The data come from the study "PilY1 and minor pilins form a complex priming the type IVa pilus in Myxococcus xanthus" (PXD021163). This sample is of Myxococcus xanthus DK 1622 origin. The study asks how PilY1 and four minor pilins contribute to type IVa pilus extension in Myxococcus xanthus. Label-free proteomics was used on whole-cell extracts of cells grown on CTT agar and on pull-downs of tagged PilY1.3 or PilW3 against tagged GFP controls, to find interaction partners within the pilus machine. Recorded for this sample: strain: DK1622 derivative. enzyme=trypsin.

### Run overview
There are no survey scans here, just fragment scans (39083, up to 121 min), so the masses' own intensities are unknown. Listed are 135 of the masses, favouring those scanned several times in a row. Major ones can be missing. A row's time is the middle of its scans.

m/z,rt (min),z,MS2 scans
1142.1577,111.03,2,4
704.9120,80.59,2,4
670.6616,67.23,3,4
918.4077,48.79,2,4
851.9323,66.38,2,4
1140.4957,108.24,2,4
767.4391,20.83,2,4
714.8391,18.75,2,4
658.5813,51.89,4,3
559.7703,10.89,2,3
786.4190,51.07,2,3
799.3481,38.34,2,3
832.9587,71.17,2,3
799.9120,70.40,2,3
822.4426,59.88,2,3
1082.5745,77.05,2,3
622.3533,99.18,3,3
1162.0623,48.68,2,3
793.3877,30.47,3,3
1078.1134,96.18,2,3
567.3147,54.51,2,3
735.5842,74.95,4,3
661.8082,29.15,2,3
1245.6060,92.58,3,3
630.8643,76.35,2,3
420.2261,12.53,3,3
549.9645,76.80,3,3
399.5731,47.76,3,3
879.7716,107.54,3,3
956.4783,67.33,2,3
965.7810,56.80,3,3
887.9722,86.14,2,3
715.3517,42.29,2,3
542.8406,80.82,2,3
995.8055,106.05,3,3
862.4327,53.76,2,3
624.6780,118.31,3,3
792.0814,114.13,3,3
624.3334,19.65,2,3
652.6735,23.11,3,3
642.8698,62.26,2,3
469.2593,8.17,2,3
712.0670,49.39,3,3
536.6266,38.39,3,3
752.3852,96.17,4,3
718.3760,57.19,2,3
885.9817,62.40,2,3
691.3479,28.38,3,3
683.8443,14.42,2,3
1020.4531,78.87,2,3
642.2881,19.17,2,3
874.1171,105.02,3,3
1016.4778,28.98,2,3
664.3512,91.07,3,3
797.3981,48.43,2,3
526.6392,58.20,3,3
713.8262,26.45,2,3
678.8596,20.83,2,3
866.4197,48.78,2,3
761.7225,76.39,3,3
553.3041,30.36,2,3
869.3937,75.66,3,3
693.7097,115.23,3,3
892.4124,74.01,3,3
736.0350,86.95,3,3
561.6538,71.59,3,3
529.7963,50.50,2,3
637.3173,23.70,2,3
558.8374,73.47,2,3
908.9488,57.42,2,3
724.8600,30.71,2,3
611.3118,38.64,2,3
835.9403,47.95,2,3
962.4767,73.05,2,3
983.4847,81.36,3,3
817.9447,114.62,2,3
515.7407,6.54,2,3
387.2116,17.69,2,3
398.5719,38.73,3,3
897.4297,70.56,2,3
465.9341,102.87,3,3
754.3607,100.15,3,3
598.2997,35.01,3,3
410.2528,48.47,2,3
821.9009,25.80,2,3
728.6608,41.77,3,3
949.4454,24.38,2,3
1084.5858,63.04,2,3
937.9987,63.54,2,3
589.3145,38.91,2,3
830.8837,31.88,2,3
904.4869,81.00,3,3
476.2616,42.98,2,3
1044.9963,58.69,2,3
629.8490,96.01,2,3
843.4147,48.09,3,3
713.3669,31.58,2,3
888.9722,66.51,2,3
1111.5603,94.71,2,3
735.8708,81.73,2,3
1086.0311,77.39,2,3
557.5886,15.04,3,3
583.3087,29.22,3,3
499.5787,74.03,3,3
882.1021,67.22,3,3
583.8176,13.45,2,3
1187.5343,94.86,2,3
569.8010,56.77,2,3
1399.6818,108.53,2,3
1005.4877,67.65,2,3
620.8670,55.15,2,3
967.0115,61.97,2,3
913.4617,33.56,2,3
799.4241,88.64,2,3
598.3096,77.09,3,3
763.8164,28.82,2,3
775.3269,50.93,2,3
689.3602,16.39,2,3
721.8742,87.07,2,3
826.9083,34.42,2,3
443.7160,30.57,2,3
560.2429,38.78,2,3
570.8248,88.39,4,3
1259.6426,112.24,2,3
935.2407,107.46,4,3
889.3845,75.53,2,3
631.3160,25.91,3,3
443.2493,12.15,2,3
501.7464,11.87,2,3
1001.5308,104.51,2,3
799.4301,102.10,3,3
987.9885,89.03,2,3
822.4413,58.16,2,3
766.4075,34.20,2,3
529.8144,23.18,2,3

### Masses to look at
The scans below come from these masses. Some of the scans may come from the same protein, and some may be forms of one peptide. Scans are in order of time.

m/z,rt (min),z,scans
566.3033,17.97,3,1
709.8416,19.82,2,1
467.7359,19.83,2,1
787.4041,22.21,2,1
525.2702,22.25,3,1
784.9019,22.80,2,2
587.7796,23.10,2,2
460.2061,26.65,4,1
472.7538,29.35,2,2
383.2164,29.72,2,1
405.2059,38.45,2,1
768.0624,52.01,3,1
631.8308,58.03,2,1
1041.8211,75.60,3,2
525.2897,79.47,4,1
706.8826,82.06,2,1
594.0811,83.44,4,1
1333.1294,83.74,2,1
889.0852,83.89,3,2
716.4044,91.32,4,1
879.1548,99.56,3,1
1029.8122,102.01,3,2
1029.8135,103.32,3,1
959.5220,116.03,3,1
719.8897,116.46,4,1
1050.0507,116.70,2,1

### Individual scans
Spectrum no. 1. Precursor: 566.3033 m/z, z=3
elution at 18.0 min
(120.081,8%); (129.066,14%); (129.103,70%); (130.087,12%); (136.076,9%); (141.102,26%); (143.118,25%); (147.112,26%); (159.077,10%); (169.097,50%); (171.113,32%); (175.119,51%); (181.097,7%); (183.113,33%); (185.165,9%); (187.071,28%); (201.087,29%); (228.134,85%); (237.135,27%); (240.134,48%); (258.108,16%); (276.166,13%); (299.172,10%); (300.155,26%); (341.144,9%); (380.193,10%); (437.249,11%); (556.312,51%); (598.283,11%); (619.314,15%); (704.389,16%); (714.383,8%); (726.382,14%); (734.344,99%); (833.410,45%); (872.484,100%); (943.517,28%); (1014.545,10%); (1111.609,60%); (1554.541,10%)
Assigned peaks:
m/z 147.112: y1 +K
m/z 704.389: y7
m/z 872.484: y9 +PA
m/z 943.517: y10 +A
m/z 1014.545: y11 +A
m/z 1111.609: y12 +P
m/z 556.312: y12++
m/z 129.066: b2 +GA
m/z 228.134: b3 +V
m/z 299.172: b4 +A
m/z 129.103: y1-H2O
m/z 130.087: y1-NH3
m/z 726.382: y16-H2O++
m/z 240.134: int. PAA
m/z 258.108: int. AEG
m/z 300.155: int. VAE
Best hit: GAVAEGTPAAPATAAGEKK
Probability correct: 99%
From: Sec translocon accessory complex subunit YajC (yajC, Q1D3B5)

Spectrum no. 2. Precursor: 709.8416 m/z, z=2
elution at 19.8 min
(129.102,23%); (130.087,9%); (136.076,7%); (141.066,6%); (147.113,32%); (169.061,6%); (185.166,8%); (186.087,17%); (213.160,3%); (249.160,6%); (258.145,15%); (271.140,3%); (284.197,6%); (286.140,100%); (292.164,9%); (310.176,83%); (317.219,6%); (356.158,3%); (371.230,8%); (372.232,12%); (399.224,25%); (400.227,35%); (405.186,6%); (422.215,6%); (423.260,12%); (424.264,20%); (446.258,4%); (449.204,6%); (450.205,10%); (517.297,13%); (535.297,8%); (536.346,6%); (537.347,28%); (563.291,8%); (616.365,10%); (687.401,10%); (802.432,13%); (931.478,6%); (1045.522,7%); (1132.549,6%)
Assigned peaks:
m/z 147.113: y1 +K
m/z 317.219: y3 +AV
m/z 446.258: y4 +E
m/z 517.297: y5 +A
m/z 616.365: y6 +V
m/z 687.401: y7 +A
m/z 802.432: y8 +N(+0.98)
m/z 931.478: y9 +E
m/z 1045.522: y10 +N
m/z 1132.549: y11 +S
m/z 186.087: b2 +AN
m/z 129.102: y1-H2O
m/z 130.087: y1-NH3
m/z 169.061: b2-NH3
m/z 356.158: b4-H2O
m/z 286.140: int. N(+0.98)AV
Best hit: ANTSNEN(+0.98)AVAEAVK
Probability correct: 99%
From: Knr4/Smi1-like domain-containing protein (MXAN_1627, Q1DBU4)

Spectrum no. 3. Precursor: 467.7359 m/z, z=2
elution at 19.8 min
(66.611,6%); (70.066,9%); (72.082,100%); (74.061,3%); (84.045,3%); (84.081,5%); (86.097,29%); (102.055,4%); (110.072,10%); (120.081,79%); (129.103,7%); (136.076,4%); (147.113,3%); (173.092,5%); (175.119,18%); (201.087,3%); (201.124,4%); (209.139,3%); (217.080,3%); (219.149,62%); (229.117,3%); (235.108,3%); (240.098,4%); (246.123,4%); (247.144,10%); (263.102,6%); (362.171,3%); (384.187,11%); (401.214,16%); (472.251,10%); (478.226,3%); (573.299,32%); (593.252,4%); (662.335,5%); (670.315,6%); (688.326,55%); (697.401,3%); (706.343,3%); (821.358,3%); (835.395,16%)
Assigned peaks:
m/z 175.119: y1 +R
m/z 401.214: y3 +PE
m/z 472.251: y4 +A
m/z 573.299: y5 +T
m/z 688.326: y6 +D
m/z 835.395: y7 +F
m/z 247.144: b2 +VF
m/z 362.171: b3 +D
m/z 384.187: y3-NH3
m/z 670.315: y6-H2O
m/z 219.149: a2
m/z 173.092: int. TA
m/z 217.080: int. DT
m/z 235.108: int. FD-CO
m/z 263.102: int. FD
m/z 70.066: imm(P)
m/z 72.082: imm(V)
m/z 74.061: imm(T)
m/z 84.045: imm(E-H2O)
m/z 102.055: imm(E)
m/z 120.081: imm(F)
Best hit: VFDTAPER
Probability correct: 99%
From: Ornithine cyclodeaminase/mu-crystallin family protein (MXAN_7058, Q1CWQ2)

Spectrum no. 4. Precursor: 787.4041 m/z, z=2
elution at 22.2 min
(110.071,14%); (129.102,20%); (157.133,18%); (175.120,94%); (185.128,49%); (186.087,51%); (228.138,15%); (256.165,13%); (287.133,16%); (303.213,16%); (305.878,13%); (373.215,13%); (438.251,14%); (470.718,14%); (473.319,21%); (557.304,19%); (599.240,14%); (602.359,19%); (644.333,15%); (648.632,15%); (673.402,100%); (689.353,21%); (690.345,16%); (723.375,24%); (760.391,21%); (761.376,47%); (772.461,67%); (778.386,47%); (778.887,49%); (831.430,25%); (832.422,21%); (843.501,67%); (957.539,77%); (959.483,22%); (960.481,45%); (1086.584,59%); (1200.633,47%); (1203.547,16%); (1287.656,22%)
Relative to scan 2, this peptide measures about 155.12 Da heavier. The peaks in common include scan 2's b2. Moved by the same mass: that scan's y8 to 957.539 (y9 here), y9 to 1086.584 (y10 here), y10 to 1200.633 (y11 here), y11 to 1287.656 (y12 here).
Assigned peaks:
m/z 175.120: y1 +R
m/z 303.213: y2 +K
m/z 473.319: y4 +AV
m/z 602.359: y5 +E
m/z 673.402: y6 +A
m/z 772.461: y7 +V
m/z 843.501: y8 +A
m/z 957.539: y9 +N
m/z 1086.584: y10 +E
m/z 1200.633: y11 +N
m/z 1287.656: y12 +S
m/z 644.333: y12++
m/z 186.087: b2 +AN
m/z 287.133: b3 +T
m/z 599.240: b6-H2O
m/z 778.386: precursor-H2O++
m/z 778.887: precursor-NH3++
Best hit: ANTSNENAVAEAVKR
Probability correct: 99%
From: Knr4/Smi1-like domain-containing protein (MXAN_1627, Q1DBU4)

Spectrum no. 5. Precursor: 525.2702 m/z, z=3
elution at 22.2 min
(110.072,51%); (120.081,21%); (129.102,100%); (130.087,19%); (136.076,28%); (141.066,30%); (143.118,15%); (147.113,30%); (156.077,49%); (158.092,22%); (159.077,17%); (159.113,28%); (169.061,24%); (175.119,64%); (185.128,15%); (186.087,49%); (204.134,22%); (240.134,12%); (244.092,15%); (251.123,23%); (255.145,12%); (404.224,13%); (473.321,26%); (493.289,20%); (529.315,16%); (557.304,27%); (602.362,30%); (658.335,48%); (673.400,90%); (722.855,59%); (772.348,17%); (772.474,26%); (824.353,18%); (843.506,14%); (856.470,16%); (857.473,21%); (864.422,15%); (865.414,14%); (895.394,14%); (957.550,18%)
The same neutral mass as scan 4, at another charge and at about the same time. The peaks in common include scan 4's b2, y1, y4, y5, y6, y7, y8 and y9.
Assigned peaks:
m/z 175.119: y1 +R
m/z 473.321: y4 +AVK
m/z 602.362: y5 +E
m/z 673.400: y6 +A
m/z 772.474: y7 +V
m/z 843.506: y8 +A
m/z 957.550: y9 +N
m/z 186.087: b2 +AN
m/z 169.061: b2-NH3
m/z 158.092: a2
Best hit: ANTSNENAVAEAVKR
Probability correct: 99%
From: Knr4/Smi1-like domain-containing protein (MXAN_1627, Q1DBU4)

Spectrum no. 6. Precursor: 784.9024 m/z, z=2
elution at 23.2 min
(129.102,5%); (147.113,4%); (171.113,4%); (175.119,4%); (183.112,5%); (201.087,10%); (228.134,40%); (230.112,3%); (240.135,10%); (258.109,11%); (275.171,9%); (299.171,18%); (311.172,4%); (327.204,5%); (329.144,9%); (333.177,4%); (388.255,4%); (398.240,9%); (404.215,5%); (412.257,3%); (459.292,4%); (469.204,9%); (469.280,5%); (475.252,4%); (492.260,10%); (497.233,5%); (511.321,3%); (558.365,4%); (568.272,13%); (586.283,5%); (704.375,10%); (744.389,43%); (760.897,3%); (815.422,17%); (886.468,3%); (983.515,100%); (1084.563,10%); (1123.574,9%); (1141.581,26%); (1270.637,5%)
Relative to scan 1, this peptide measures about 128.10 Da lighter. The peaks in common include that scan's b3, b4 and y1. Shifted by that mass, divided by the ion's charge: that scan's y9 to 744.389 (y8 here), y10 to 815.422 (y9 here), y11 to 886.468 (y10 here), y12 to 983.515 (y11 here), y12++ to 492.260 (y11++ here).
Assigned peaks:
m/z 147.113: y1 +K
m/z 333.177: y3 +GE
m/z 404.215: y4 +A
m/z 475.252: y5 +A
m/z 744.389: y8 +PAT
m/z 815.422: y9 +A
m/z 886.468: y10 +A
m/z 983.515: y11 +P
m/z 492.260: y11++
m/z 1084.563: y12 +T
m/z 1141.581: y13 +G
m/z 1270.637: y14 +E
m/z 228.134: b3 +GAV
m/z 299.171: b4 +A
m/z 586.283: b7 +EGT
m/z 129.102: y1-H2O
m/z 1123.574: y13-H2O
m/z 568.272: b7-H2O
m/z 171.113: int. AV
m/z 201.087: int. AE
m/z 240.135: int. PAA
m/z 258.109: int. AEG
m/z 311.172: int. AAPA
m/z 329.144: int. AAGE
Best hit: GAVAEGTPAAPATAAGEK
Probability correct: 99%
From: Sec translocon accessory complex subunit YajC (yajC, Q1D3B5)

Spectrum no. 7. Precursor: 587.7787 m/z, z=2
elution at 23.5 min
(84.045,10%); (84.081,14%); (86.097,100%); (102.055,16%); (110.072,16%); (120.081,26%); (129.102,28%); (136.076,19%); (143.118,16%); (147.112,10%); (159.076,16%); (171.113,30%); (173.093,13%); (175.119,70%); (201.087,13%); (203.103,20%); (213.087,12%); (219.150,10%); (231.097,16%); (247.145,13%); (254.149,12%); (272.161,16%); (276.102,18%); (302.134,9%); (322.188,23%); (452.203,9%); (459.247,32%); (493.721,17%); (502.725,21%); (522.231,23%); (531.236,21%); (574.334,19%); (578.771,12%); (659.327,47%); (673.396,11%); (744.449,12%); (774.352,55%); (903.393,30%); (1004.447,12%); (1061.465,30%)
Assigned peaks:
m/z 175.119: y1 +R
m/z 322.188: y2 +F
m/z 459.247: y3 +H
m/z 659.327: y5 +AE
m/z 774.352: y6 +D
m/z 903.393: y7 +E
m/z 452.203: y7++
m/z 1004.447: y8 +T
m/z 502.725: y8++
m/z 1061.465: y9 +G
m/z 531.236: y9++
m/z 171.113: b2 +LG
m/z 272.161: b3 +T
m/z 493.721: y8-H2O++
m/z 522.231: y9-H2O++
m/z 254.149: b3-H2O
m/z 143.118: a2
m/z 578.771: precursor-H2O++
m/z 159.076: int. GT
m/z 173.093: int. AE-CO
m/z 201.087: int. AE
m/z 203.103: int. TE-CO
m/z 213.087: int. TE-H2O
m/z 231.097: int. TE
m/z 84.045: imm(E-H2O)
m/z 86.097: imm(L/I)
m/z 102.055: imm(E)
m/z 110.072: imm(H)
m/z 120.081: imm(F)
Best hit: LGTEDAEHFR
Probability correct: 99%
From: Knr4/Smi1-like domain-containing protein (MXAN_1627, Q1DBU4)

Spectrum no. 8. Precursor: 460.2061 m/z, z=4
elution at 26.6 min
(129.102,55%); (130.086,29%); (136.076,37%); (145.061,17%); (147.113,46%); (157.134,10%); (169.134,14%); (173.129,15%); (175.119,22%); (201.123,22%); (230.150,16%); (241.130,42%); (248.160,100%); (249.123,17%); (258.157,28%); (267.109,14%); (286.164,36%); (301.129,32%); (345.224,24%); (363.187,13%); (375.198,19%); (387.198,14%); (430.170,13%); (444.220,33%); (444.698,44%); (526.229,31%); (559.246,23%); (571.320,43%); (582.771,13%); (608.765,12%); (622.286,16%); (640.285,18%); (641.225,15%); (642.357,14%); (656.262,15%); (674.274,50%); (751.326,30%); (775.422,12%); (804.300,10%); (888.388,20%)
Assigned peaks: -
Best hit: no reliable match

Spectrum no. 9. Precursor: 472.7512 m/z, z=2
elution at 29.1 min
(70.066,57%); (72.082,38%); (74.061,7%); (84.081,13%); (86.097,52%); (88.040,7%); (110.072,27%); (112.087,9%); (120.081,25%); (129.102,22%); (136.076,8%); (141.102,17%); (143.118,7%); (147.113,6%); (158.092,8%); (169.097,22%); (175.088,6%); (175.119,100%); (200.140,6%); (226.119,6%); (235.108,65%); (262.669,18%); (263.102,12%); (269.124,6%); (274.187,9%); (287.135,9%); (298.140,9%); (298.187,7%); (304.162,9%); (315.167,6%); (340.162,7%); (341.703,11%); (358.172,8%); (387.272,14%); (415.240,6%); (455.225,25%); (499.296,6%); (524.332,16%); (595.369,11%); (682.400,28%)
Assigned peaks:
m/z 175.119: y1 +R
m/z 274.187: y2 +V
m/z 387.272: y3 +I
m/z 524.332: y4 +H
m/z 262.669: y4++
m/z 595.369: y5 +A
m/z 298.187: y5++
m/z 682.400: y6 +S
m/z 341.703: y6++
m/z 415.240: y7++ +F
m/z 263.102: b2 +DF
m/z 158.092: y1-NH3
m/z 88.040: a1
m/z 235.108: a2
m/z 72.082: imm(V)
m/z 86.097: imm(L/I)
m/z 110.072: imm(H)
m/z 112.087: imm(R-NH3)
m/z 120.081: imm(F)
Best hit: DFSAHIVR
Probability correct: 99%
From: Knr4/Smi1-like domain-containing protein (MXAN_1627, Q1DBU4)

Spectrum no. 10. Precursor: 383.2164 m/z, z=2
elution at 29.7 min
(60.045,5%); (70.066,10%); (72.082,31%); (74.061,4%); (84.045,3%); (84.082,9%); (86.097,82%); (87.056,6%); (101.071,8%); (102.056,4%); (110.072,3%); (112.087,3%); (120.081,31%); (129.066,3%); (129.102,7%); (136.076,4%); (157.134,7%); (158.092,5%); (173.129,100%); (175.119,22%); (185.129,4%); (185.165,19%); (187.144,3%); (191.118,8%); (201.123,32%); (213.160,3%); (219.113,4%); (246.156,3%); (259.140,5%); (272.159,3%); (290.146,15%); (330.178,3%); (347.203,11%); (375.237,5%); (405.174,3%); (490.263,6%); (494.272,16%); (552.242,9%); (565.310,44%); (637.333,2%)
Assigned peaks:
m/z 175.119: y1 +R
m/z 347.203: y3 +AT
m/z 494.272: y4 +F
m/z 565.310: y5 +A
m/z 201.123: b2 +SL
m/z 272.159: b3 +A
m/z 490.263: b5 +FA
m/z 158.092: y1-NH3
m/z 259.140: y2-NH3
m/z 330.178: y3-NH3
m/z 60.045: a1
m/z 173.129: a2
m/z 157.134: int. LA-CO
m/z 185.129: int. LA
m/z 191.118: int. AF-CO
m/z 219.113: int. AF
m/z 74.061: imm(T)
m/z 86.097: imm(L/I)
m/z 112.087: imm(R-NH3)
m/z 120.081: imm(F)
Best hit: SLAFATR
Probability correct: 99%
From: Ornithine cyclodeaminase/mu-crystallin family protein (MXAN_7058, Q1CWQ2)

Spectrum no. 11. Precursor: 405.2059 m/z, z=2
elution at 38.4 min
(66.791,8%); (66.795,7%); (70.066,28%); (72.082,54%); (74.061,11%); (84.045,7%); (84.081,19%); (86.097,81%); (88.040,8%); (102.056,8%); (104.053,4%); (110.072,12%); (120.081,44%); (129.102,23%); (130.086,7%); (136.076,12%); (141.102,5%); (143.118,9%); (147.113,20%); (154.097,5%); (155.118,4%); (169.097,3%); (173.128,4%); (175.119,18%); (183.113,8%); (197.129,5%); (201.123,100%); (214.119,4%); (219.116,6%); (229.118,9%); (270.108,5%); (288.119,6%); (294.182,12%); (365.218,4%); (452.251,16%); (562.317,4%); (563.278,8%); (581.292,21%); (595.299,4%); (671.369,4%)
Assigned peaks:
m/z 147.113: y1 +K
m/z 294.182: y2 +F
m/z 365.218: y3 +A
m/z 452.251: y4 +S
m/z 581.292: y5 +E
m/z 229.118: b2 +DL
m/z 129.102: y1-H2O
m/z 130.086: y1-NH3
m/z 563.278: y5-H2O
m/z 88.040: a1
m/z 201.123: a2
m/z 270.108: int. ESA-H2O
m/z 288.119: int. ESA
m/z 84.045: imm(E-H2O)
m/z 84.081: imm(K-NH3)
m/z 86.097: imm(L/I)
m/z 102.056: imm(E)
m/z 120.081: imm(F)
Best hit: DLESAFK
Probability correct: 99%
From: Peptidase M54 (MXAN_5623, Q1D0R1)

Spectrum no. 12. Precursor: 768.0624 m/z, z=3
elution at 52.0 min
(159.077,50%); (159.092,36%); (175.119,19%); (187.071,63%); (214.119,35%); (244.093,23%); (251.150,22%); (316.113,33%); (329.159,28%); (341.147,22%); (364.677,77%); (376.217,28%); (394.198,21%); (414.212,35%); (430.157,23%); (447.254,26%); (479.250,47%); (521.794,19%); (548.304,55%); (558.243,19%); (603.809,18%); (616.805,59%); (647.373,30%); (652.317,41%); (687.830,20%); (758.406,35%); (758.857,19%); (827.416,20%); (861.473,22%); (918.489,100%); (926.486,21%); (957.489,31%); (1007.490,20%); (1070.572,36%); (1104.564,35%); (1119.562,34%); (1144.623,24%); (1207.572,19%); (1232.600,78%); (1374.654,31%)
Assigned peaks:
m/z 175.119: y1 +R
m/z 1007.490: y8
m/z 1232.600: y11 +PGA
m/z 616.805: y11++
m/z 758.406: y14++ +IGI
m/z 251.150: b2 +IH
m/z 394.198: b7++
m/z 957.489: b9 +IG
m/z 479.250: b9++
m/z 1070.572: b10 +I
m/z 244.093: int. GAD
m/z 341.147: int. PGAD
Best hit: IHVQDHGIGIPGADQSQVFQR
Probability correct: 90%
From: histidine kinase (MXAN_6315, Q1CYT3)

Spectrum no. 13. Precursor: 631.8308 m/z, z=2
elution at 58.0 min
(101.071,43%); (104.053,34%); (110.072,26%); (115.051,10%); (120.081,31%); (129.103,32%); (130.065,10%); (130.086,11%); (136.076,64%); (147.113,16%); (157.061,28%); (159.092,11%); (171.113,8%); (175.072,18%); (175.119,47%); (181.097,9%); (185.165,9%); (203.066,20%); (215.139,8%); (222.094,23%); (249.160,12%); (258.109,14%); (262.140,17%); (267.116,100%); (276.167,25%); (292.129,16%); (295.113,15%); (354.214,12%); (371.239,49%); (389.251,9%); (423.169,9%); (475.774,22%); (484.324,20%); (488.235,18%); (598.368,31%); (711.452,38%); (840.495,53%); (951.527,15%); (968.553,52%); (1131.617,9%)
Assigned peaks:
m/z 175.119: y1 +R
m/z 371.239: y3 +PV
m/z 484.324: y4 +L
m/z 598.368: y5 +N
m/z 711.452: y6 +L
m/z 840.495: y7 +E
m/z 968.553: y8 +Q
m/z 1131.617: y9 +Y
m/z 295.113: b2 +MY
m/z 423.169: b3 +Q
m/z 354.214: y3-NH3
m/z 951.527: y8-NH3
m/z 475.774: y8-H2O++
m/z 267.116: a2
m/z 258.109: int. QE
m/z 292.129: int. YQ
m/z 101.071: imm(Q)
m/z 104.053: imm(M)
m/z 136.076: imm(Y)
Best hit: MYQELNLPVR
Probability correct: 99%
From: Ornithine cyclodeaminase/mu-crystallin family protein (MXAN_7058, Q1CWQ2)

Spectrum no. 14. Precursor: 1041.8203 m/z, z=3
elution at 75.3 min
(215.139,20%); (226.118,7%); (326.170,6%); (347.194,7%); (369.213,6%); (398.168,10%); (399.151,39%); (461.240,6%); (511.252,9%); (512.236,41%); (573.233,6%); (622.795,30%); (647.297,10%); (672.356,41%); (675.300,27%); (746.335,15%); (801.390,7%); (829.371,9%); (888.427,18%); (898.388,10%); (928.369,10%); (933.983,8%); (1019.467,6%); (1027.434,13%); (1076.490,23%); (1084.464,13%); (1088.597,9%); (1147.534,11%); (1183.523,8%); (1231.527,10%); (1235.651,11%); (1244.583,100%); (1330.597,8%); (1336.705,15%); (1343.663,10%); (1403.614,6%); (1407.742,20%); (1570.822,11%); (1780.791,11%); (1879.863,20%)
Assigned peaks:
m/z 347.194: y3 +AEK
m/z 672.356: y6 +PLD
m/z 801.390: y7 +E
m/z 888.427: y8 +S
m/z 1019.467: y9 +M
m/z 1076.490: y10 +G
m/z 1147.534: y11 +A
m/z 1244.583: y12 +P
m/z 622.795: y12++
m/z 1343.663: y13 +V
m/z 215.139: b2 +TL
m/z 1780.791: b17
m/z 1879.863: b18 +V
m/z 461.240: b4-H2O
m/z 226.118: int. PAG
m/z 326.170: int. EVP
m/z 573.233: int. PAGMSE
Best hit: TLYTAFGVGSEHSDSVEVPAGMSEPLDAEK
Probability correct: 90%
From: Peptidase M54 (MXAN_5623, Q1D0R1)

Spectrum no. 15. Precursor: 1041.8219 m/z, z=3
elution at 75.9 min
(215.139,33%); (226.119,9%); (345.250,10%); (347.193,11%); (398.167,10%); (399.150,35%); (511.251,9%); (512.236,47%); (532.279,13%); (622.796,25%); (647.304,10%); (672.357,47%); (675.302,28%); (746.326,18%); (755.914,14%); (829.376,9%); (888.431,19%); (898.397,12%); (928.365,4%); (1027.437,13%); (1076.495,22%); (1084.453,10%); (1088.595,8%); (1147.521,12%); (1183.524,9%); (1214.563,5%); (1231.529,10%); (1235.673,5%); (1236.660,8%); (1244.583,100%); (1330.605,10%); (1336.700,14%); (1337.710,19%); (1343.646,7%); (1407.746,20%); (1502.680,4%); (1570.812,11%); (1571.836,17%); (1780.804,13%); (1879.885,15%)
Same precursor as scan 14. Shared peaks include scan 14's y3, y6, y8, y10, y11, y12, y12++ and y13.
Assigned peaks:
m/z 347.193: y3 +AEK
m/z 672.357: y6 +PLD
m/z 888.431: y8 +SE
m/z 1076.495: y10 +GM
m/z 1147.521: y11 +A
m/z 1244.583: y12 +P
m/z 622.796: y12++
m/z 1343.646: y13 +V
m/z 215.139: b2 +TL
m/z 1780.804: b17
m/z 1879.885: b18 +V
m/z 532.279: b5-H2O
m/z 226.119: int. PAG
Best hit: TLYTAFGVGSEHSDSVEVPAGMSEPLDAEK
Probability correct: 90%
From: Peptidase M54 (MXAN_5623, Q1D0R1)

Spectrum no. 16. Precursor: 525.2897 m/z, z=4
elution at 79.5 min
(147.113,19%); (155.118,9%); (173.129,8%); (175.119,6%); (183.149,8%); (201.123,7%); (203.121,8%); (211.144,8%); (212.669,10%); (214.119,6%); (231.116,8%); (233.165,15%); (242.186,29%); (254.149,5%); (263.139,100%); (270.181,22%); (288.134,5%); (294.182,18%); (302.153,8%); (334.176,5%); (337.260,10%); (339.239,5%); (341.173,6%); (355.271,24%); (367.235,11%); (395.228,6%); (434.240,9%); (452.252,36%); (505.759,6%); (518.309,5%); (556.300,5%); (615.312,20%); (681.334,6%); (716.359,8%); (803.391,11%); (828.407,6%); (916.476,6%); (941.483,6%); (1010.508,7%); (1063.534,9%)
Assigned peaks:
m/z 147.113: y1 +K
m/z 294.182: y2 +F
m/z 395.228: y3 +T
m/z 452.252: y4 +G
m/z 615.312: y5 +Y
m/z 716.359: y6 +T
m/z 803.391: y7 +S
m/z 916.476: y8 +I
m/z 1063.534: y9 +F
m/z 242.186: b2 +LK
m/z 355.271: b3 +L
m/z 518.309: b9++
m/z 434.240: y4-H2O
m/z 337.260: b3-H2O
m/z 173.129: int. IS-CO
m/z 183.149: int. LP-CO
m/z 201.123: int. IS
m/z 211.144: int. LP
m/z 263.139: int. YV
m/z 339.239: int. KLP
m/z 681.334: int. PPSYVH
Best hit: LKLPPSYVHFISTYGTFK
Probability correct: 99%
From: Knr4/Smi1-like domain-containing protein (MXAN_1627, Q1DBU4)

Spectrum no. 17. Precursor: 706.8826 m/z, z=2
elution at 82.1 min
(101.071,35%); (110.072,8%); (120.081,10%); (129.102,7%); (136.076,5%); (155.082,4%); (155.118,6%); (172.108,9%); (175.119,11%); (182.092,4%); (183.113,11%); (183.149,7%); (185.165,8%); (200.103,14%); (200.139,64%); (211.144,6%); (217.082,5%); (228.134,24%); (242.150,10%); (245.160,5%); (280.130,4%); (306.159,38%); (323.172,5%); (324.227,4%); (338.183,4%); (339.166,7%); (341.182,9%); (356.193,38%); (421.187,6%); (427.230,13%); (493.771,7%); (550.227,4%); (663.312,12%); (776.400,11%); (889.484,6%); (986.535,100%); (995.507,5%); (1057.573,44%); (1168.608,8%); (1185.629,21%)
Assigned peaks:
m/z 175.119: y1 +R
m/z 306.159: y2 +M
m/z 421.187: y3 +D
m/z 550.227: y4 +E
m/z 663.312: y5 +L
m/z 776.400: y6 +L
m/z 889.484: y7 +L
m/z 986.535: y8 +P
m/z 493.771: y8++
m/z 1057.573: y9 +A
m/z 1185.629: y10 +Q
m/z 228.134: b2 +NL
m/z 356.193: b3 +Q
m/z 427.230: b4 +A
m/z 1168.608: y10-NH3
m/z 338.183: b3-H2O
m/z 339.166: b3-NH3
m/z 200.139: a2
m/z 172.108: int. QA-CO
m/z 183.149: int. PL-CO
m/z 200.103: int. QA
m/z 211.144: int. PL
m/z 242.150: int. LQ
m/z 324.227: int. PLL
m/z 101.071: imm(Q)
Best hit: NLQAPLLLEDMR
Probability correct: 99%
From: Ornithine cyclodeaminase/mu-crystallin family protein (MXAN_7058, Q1CWQ2)

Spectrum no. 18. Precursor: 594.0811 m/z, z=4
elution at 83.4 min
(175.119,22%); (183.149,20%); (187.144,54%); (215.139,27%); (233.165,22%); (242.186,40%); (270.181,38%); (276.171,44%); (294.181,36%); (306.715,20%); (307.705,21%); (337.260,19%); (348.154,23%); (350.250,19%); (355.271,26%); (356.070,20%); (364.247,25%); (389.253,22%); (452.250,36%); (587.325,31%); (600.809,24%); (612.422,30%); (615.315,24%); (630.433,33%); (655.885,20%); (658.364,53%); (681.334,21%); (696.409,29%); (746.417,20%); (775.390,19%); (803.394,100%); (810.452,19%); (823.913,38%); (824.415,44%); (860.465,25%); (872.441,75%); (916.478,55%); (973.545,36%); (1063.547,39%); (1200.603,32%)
Against scan 16, the neutral mass is about 275.17 Da heavier. Shared peaks include that scan's y2, y4, y5, y7, y8 and y9. Moved by the same mass, divided by the ion's charge: scan 16's b3 to 630.433 (b5 here), b9++ to 655.885 (b11++ here).
Assigned peaks:
m/z 294.181: y2 +FK
m/z 452.250: y4 +GT
m/z 615.315: y5 +Y
m/z 803.394: y7 +ST
m/z 916.478: y8 +I
m/z 1063.547: y9 +F
m/z 1200.603: y10 +H
m/z 600.809: y10++
m/z 775.390: y13++ +SYV
m/z 823.913: y14++ +P
m/z 872.441: y15++ +P
m/z 276.171: b2 +FK
m/z 389.253: b3 +L
m/z 630.433: b5 +KL
m/z 364.247: b6++ +P
m/z 655.885: b11++
m/z 612.422: b5-H2O
m/z 306.715: b5-H2O++
m/z 242.186: int. KL
m/z 348.154: int. PSY
m/z 355.271: int. LKL
m/z 681.334: int. PPSYVH
m/z 824.415: y14++ M+1
Best hit: FKLKLPPSYVHFISTYGTFK
Probability correct: 99%
From: Knr4/Smi1-like domain-containing protein (MXAN_1627, Q1DBU4)

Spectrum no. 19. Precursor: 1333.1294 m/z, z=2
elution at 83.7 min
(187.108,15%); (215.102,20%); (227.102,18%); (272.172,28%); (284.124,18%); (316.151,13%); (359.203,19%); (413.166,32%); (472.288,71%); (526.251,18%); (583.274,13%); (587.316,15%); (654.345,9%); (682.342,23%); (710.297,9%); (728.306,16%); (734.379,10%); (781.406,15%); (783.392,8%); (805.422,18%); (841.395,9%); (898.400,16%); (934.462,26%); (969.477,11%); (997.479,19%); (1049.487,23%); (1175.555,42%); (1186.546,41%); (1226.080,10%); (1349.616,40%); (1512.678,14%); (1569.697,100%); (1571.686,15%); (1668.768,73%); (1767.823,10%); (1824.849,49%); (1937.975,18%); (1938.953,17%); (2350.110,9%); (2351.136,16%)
Assigned peaks:
m/z 272.172: y2 +PR
m/z 359.203: y3 +S
m/z 472.288: y4 +L
m/z 587.316: y5 +D
m/z 734.379: y6 +F
m/z 805.422: y7 +A
m/z 934.462: y8 +E
m/z 1049.487: y9 +D
m/z 1186.546: y10 +H
m/z 1349.616: y11 +Y
m/z 1512.678: y12 +Y
m/z 1569.697: y13 +G
m/z 1668.768: y14 +V
m/z 1767.823: y15 +V
m/z 1824.849: y16 +G
m/z 969.477: y17++ +L
m/z 2350.110: y21
m/z 1175.555: y21++
m/z 1226.080: y22++ +T
m/z 215.102: b2 +DV
m/z 316.151: b3 +T
m/z 728.306: b7
m/z 841.395: b8 +L
m/z 997.479: b10 +GV
m/z 710.297: b7-H2O
m/z 187.108: a2
m/z 227.102: int. PE
m/z 284.124: int. PEG
m/z 413.166: int. PEGE
m/z 526.251: int. PEGEL
m/z 583.274: int. PEGELG
Best hit: DVTPEGELGVVGYYHDEAFDLSPR
Probability correct: 99%
From: Knr4/Smi1-like domain-containing protein (MXAN_1627, Q1DBU4)

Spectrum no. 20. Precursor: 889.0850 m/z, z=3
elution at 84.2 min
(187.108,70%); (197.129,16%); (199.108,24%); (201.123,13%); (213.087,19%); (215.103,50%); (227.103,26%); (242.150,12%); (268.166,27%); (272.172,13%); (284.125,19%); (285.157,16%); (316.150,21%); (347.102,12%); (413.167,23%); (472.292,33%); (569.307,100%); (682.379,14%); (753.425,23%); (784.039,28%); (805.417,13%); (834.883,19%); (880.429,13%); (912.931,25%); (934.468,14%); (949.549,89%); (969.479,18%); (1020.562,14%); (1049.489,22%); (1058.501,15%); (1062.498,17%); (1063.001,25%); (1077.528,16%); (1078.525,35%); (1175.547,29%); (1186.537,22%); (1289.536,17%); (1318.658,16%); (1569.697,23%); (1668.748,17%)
The same neutral mass as scan 19, at another charge and at about the same time. Shared peaks include scan 19's y7, y8, y9, y10, y13, y14, y17++ and y21++.
Assigned peaks:
m/z 272.172: y2 +PR
m/z 472.292: y4 +LS
m/z 805.417: y7 +AFD
m/z 934.468: y8 +E
m/z 1049.489: y9 +D
m/z 1186.537: y10 +H
m/z 1569.697: y13 +GYY
m/z 1668.748: y14 +V
m/z 834.883: y14++
m/z 912.931: y16++ +GV
m/z 969.479: y17++ +L
m/z 1062.498: y19++ +GE
m/z 1175.547: y21++ +PE
m/z 784.039: y21+++
m/z 215.103: b2 +DV
m/z 316.150: b3 +T
m/z 569.307: y5-H2O
m/z 285.157: y5-H2O++
m/z 1078.525: b11-H2O
m/z 187.108: a2
m/z 199.108: int. TP
m/z 201.123: int. VT
m/z 227.103: int. PE
m/z 284.125: int. PEG
m/z 413.167: int. PEGE
m/z 1063.001: y19++ M+1
Best hit: DVTPEGELGVVGYYHDEAFDLSPR
Probability correct: 99%
From: Knr4/Smi1-like domain-containing protein (MXAN_1627, Q1DBU4)

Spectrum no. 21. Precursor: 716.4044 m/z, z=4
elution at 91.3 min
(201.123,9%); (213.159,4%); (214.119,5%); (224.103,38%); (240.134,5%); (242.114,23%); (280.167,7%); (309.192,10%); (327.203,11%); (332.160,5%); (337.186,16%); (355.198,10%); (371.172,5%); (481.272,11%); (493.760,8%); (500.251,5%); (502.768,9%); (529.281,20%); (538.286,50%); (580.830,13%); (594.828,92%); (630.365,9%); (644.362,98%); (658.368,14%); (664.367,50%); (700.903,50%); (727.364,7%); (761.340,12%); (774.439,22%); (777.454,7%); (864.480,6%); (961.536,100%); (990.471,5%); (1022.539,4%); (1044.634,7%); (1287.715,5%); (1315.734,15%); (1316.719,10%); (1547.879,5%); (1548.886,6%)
Assigned peaks:
m/z 664.367: y6
m/z 777.454: y7 +I
m/z 864.480: y8 +S
m/z 961.536: y9 +P
m/z 481.272: y9++
m/z 1315.734: y13
m/z 658.368: y13++
m/z 502.768: b10++
m/z 538.286: b11++ +A
m/z 594.828: b12++ +L
m/z 1287.715: b13 +V
m/z 644.362: b13++
m/z 700.903: b14++ +L
m/z 1547.879: b15 +F
m/z 774.439: b15++
m/z 493.760: b10-H2O++
m/z 529.281: b11-H2O++
m/z 201.123: int. SL
m/z 213.159: int. LV
m/z 224.103: int. PGS-H2O
m/z 242.114: int. PGS
m/z 332.160: int. PAY
m/z 355.198: int. PGSL
m/z 1548.886: b15 M+1
Best hit: ARAPLHAEGTALVLFPGSLPSIPAYSVK
Probability correct: 90%
From: Ornithine cyclodeaminase/mu-crystallin family protein (MXAN_7058, Q1CWQ2)

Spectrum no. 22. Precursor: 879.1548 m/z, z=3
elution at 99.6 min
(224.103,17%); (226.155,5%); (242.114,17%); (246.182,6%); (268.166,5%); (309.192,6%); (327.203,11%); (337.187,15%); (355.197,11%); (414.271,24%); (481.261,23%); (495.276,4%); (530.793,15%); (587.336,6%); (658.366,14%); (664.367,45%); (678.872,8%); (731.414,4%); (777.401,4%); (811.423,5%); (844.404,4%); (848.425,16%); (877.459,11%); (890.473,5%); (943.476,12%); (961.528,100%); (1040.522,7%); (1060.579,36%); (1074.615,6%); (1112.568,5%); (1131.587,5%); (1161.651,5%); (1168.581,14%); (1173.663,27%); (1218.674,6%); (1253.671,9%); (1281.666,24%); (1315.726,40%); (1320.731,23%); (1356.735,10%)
Compared with scan 21, the neutral mass is about 227.15 Da lighter. The peaks in common include that scan's y6, y13 and y13++. Shifted by that mass, divided by the ion's charge: scan 21's b12++ to 481.261 (b10++ here), b13 to 1060.579 (b11 here), b13++ to 530.793 (b11++ here), b14++ to 587.336 (b12++ here), b15 to 1320.731 (b13 here).
Assigned peaks:
m/z 246.182: y2 +VK
m/z 664.367: y6
m/z 1074.615: y10
m/z 1161.651: y11 +S
m/z 1218.674: y12 +G
m/z 1315.726: y13 +P
m/z 658.366: y13++
m/z 848.425: b9
m/z 481.261: b10++ +L
m/z 1060.579: b11 +V
m/z 530.793: b11++
m/z 1173.663: b12 +L
m/z 587.336: b12++
m/z 1320.731: b13 +F
m/z 224.103: int. PGS-H2O
m/z 242.114: int. PGS
m/z 355.197: int. PGSL
Best hit: APLHAEGTALVLFPGSLPSIPAYSVK
Probability correct: 90%
From: Ornithine cyclodeaminase/mu-crystallin family protein (MXAN_7058, Q1CWQ2)

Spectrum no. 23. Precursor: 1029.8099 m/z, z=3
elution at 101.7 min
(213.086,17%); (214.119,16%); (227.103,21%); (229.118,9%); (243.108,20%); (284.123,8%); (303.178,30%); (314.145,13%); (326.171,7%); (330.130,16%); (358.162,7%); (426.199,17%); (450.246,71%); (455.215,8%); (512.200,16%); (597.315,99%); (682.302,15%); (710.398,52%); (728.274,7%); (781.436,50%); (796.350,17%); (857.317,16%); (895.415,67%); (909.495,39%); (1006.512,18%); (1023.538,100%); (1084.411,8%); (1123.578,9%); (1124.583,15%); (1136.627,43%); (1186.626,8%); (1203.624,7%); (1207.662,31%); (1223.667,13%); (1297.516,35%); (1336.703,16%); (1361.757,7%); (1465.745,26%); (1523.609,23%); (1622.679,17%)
Assigned peaks:
m/z 303.178: y2 +QR
m/z 450.246: y3 +F
m/z 597.315: y4 +F
m/z 710.398: y5 +L
m/z 781.436: y6 +A
m/z 909.495: y7 +Q
m/z 1023.538: y8 +N
m/z 1136.627: y9 +I
m/z 1207.662: y10 +A
m/z 1336.703: y11 +E
m/z 1465.745: y12 +E
m/z 214.119: b3 +AAA
m/z 426.199: b5 +PD
m/z 796.350: b9
m/z 895.415: b10 +V
m/z 1297.516: b14
m/z 1523.609: b16 +PE
m/z 1622.679: b17 +V
m/z 1006.512: y8-NH3
m/z 213.086: int. PD
m/z 227.103: int. PE
m/z 229.118: int. EV
m/z 243.108: int. NQ
m/z 284.123: int. APD
m/z 314.145: int. NQA
m/z 326.171: int. PEV
m/z 330.130: int. EEA
m/z 358.162: int. EVE
m/z 455.215: int. PEVE
m/z 512.200: int. PDPSD
Best hit: AAAPDPSDAVN(+0.98)GDDPEVEEAINQALFFQR
Probability correct: 85%
From: Knr4/Smi1-like domain-containing protein (MXAN_1627, Q1DBU4)

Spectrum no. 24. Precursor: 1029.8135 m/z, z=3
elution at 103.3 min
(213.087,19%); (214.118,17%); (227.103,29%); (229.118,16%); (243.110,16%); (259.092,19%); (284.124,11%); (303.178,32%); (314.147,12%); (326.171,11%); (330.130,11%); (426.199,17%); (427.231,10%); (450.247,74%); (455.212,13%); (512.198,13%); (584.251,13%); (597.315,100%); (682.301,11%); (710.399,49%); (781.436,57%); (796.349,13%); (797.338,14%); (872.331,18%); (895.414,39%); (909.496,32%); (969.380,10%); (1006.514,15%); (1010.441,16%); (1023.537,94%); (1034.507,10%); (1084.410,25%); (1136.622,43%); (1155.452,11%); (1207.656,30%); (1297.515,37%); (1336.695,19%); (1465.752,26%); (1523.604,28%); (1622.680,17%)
The same precursor as scan 23, but 2 min later. The peaks in common include that scan's y5, y6, y7, y8, y9, y10, y11 and y12.
Assigned peaks:
m/z 303.178: y2 +QR
m/z 450.247: y3 +F
m/z 597.315: y4 +F
m/z 710.399: y5 +L
m/z 781.436: y6 +A
m/z 909.496: y7 +Q
m/z 1023.537: y8 +N
m/z 1136.622: y9 +I
m/z 1207.656: y10 +A
m/z 1336.695: y11 +E
m/z 1465.752: y12 +E
m/z 214.118: b3 +AAA
m/z 426.199: b5 +PD
m/z 796.349: b9
m/z 895.414: b10 +V
m/z 1010.441: b11 +N(+0.98)
m/z 1297.515: b14 +GDD
m/z 1523.604: b16 +PE
m/z 1622.680: b17 +V
m/z 1006.514: y8-NH3
m/z 213.087: int. PD
m/z 227.103: int. PE
m/z 229.118: int. EV
m/z 243.110: int. NQ
m/z 259.092: int. EE
m/z 284.124: int. APD
m/z 314.147: int. NQA
m/z 326.171: int. PEV
m/z 330.130: int. EEA
m/z 427.231: int. AINQ
m/z 455.212: int. PEVE
m/z 512.198: int. PDPSD
Best hit: AAAPDPSDAVN(+0.98)GDDPEVEEAINQALFFQR
Probability correct: 95%
From: Knr4/Smi1-like domain-containing protein (MXAN_1627, Q1DBU4)

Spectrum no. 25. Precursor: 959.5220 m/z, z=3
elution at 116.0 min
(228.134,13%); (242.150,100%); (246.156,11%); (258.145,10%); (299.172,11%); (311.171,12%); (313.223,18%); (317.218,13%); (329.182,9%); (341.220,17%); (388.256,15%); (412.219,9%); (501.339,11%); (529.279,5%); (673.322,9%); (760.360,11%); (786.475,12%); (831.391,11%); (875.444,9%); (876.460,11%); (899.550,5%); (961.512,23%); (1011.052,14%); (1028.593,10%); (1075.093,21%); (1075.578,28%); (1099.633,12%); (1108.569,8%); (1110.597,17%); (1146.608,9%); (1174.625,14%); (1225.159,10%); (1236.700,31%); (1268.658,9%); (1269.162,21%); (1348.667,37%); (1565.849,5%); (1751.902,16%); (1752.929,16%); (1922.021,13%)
Assigned peaks:
m/z 317.218: y3 +GLK
m/z 388.256: y4 +A
m/z 501.339: y5 +L
m/z 786.475: y8 +GEV
m/z 899.550: y9 +L
m/z 1028.593: y10 +E
m/z 1099.633: y11 +A
m/z 1236.700: y12 +H
m/z 1565.849: y15 +ESI
m/z 1751.902: y17 +GE
m/z 876.460: y17++
m/z 1922.021: y19 +GL
m/z 961.512: y19++
m/z 1011.052: y20++ +V
m/z 1075.093: y22++ +GA
m/z 1110.597: y23++ +A
m/z 1174.625: y25++ +GA
m/z 1225.159: y26++ +T
m/z 1268.658: y27++ +S
m/z 242.150: b3 +GLA
m/z 341.220: b4 +V
m/z 313.223: a4
m/z 228.134: int. GAV
m/z 258.145: int. AVS
m/z 299.172: int. AGAV
m/z 1269.162: y27++ M+1
Best hit: GLAVSTGAAGAVGLGEESIHAELGEVLAGLK
Probability correct: 99%
From: Ornithine cyclodeaminase/mu-crystallin family protein (MXAN_7058, Q1CWQ2)

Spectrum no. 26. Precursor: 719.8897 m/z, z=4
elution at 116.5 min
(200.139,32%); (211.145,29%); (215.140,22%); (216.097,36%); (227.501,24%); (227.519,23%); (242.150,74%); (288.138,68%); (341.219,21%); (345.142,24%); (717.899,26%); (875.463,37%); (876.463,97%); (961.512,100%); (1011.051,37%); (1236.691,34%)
The same neutral mass as scan 25, in a different charge state and at about the same time. Shared peaks include that scan's b3, b4, y12, y17++, y19++ and y20++.
Assigned peaks:
m/z 1236.691: y12
m/z 876.463: y17++
m/z 961.512: y19++ +GL
m/z 1011.051: y20++ +V
m/z 242.150: b3 +GLA
m/z 341.219: b4 +V
Best hit: GLAVSTGAAGAVGLGEESIHAELGEVLAGLK
Probability correct: 60%
From: Ornithine cyclodeaminase/mu-crystallin family protein (MXAN_7058, Q1CWQ2), if the peptide is right

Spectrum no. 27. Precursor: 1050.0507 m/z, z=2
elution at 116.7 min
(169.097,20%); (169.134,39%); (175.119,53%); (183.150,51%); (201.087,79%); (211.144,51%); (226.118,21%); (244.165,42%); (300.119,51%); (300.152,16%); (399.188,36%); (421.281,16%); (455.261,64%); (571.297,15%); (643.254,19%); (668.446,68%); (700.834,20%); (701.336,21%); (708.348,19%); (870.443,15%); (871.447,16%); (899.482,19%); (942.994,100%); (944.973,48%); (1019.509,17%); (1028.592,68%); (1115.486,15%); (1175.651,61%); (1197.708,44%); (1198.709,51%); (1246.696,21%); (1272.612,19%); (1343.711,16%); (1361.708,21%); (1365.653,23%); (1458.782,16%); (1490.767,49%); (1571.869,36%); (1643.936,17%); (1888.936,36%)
Assigned peaks:
m/z 175.119: y1 +R
m/z 668.446: y6
m/z 1028.592: y9 +SC(+57.02)L
m/z 1175.651: y10 +F
m/z 1246.696: y11 +A
m/z 1361.708: y12 +D
m/z 1490.767: y13 +E
m/z 1888.936: y17
m/z 944.973: y17++
m/z 211.144: b2 +PL
m/z 1343.711: y12-H2O
m/z 183.150: a2
m/z 300.119: int. PSD
m/z 399.188: int. PSDV
m/z 643.254: int. PSDVED
Best hit: PLPSDVEDAFSC(+57.02)LPLALVR
Probability correct: 90%
From: histidine kinase (MXAN_6315, Q1CYT3)

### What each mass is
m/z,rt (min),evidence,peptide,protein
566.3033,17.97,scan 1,GAVAEGTPAAPATAAGEKK,yajC
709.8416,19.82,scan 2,ANTSNEN(+0.98)AVAEAVK,Knr4/Smi1-like domain-containing protein (Q1DBU4)
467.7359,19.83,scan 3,VFDTAPER,Ornithine cyclodeaminase/mu-crystallin family protein (Q1CWQ2)
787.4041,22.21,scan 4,ANTSNENAVAEAVKR,Knr4/Smi1-like domain-containing protein (Q1DBU4)
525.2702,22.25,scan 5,ANTSNENAVAEAVKR,Knr4/Smi1-like domain-containing protein (Q1DBU4)
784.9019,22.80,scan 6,GAVAEGTPAAPATAAGEK,yajC
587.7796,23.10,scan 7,LGTEDAEHFR,Knr4/Smi1-like domain-containing protein (Q1DBU4)
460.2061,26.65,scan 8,not assigned,-
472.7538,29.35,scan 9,DFSAHIVR,Knr4/Smi1-like domain-containing protein (Q1DBU4)
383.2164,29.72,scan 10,SLAFATR,Ornithine cyclodeaminase/mu-crystallin family protein (Q1CWQ2)
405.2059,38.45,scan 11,DLESAFK,Peptidase M54 (Q1D0R1)
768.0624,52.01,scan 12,IHVQDHGIGIPGADQSQVFQR,histidine kinase (Q1CYT3)
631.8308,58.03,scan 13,MYQELNLPVR,Ornithine cyclodeaminase/mu-crystallin family protein (Q1CWQ2)
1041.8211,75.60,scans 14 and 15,TLYTAFGVGSEHSDSVEVPAGMSEPLDAEK,Peptidase M54 (Q1D0R1)
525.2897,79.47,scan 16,LKLPPSYVHFISTYGTFK,Knr4/Smi1-like domain-containing protein (Q1DBU4)
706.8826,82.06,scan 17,NLQAPLLLEDMR,Ornithine cyclodeaminase/mu-crystallin family protein (Q1CWQ2)
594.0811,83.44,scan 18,FKLKLPPSYVHFISTYGTFK,Knr4/Smi1-like domain-containing protein (Q1DBU4)
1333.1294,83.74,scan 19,DVTPEGELGVVGYYHDEAFDLSPR,Knr4/Smi1-like domain-containing protein (Q1DBU4)
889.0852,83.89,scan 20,DVTPEGELGVVGYYHDEAFDLSPR,Knr4/Smi1-like domain-containing protein (Q1DBU4)
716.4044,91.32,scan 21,ARAPLHAEGTALVLFPGSLPSIPAYSVK,Ornithine cyclodeaminase/mu-crystallin family protein (Q1CWQ2)
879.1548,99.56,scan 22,APLHAEGTALVLFPGSLPSIPAYSVK,Ornithine cyclodeaminase/mu-crystallin family protein (Q1CWQ2)
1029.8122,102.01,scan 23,AAAPDPSDAVN(+0.98)GDDPEVEEAINQALFFQR,Knr4/Smi1-like domain-containing protein (Q1DBU4)
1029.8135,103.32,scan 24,AAAPDPSDAVN(+0.98)GDDPEVEEAINQALFFQR,Knr4/Smi1-like domain-containing protein (Q1DBU4)
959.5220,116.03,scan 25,GLAVSTGAAGAVGLGEESIHAELGEVLAGLK,Ornithine cyclodeaminase/mu-crystallin family protein (Q1CWQ2)
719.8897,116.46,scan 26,GLAVSTGAAGAVGLGEESIHAELGEVLAGLK (uncertain),"Ornithine cyclodeaminase/mu-crystallin family protein (Q1CWQ2), if the peptide is right"
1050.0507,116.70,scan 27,PLPSDVEDAFSC(+57.02)LPLALVR,histidine kinase (Q1CYT3)

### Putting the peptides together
- Scans 1 and 6: 2 peptides of Sec translocon accessory complex subunit YajC (yajC, Q1D3B5). These scans cover residues 97-115 of its 118 residues.
- Scans 2, 4, 5, 7, 9, 16, 18, 19, 20, 23 and 24: 8 peptides of Knr4/Smi1-like domain-containing protein (MXAN_1627, Q1DBU4). These scans cover residues 2-16, 47-66, 85-113 and 129-170 of its 182 residues.
- Scans 3, 10, 13, 17, 21, 22 and 25: 7 peptides of Ornithine cyclodeaminase/mu-crystallin family protein (MXAN_7058, Q1CWQ2). These scans cover residues 14-25, 42-69, 155-179 and 245-275 of its 320 residues. Scan 26 may belong here too.
- Scans 11, 14 and 15: 2 peptides of Peptidase M54 (MXAN_5623, Q1D0R1). These scans cover residues 21-50 and 106-112 of its 170 residues.
- Scans 12 and 27: 2 peptides of histidine kinase (MXAN_6315, Q1CYT3). These scans cover residues 2-20 and 420-440 of its 632 residues.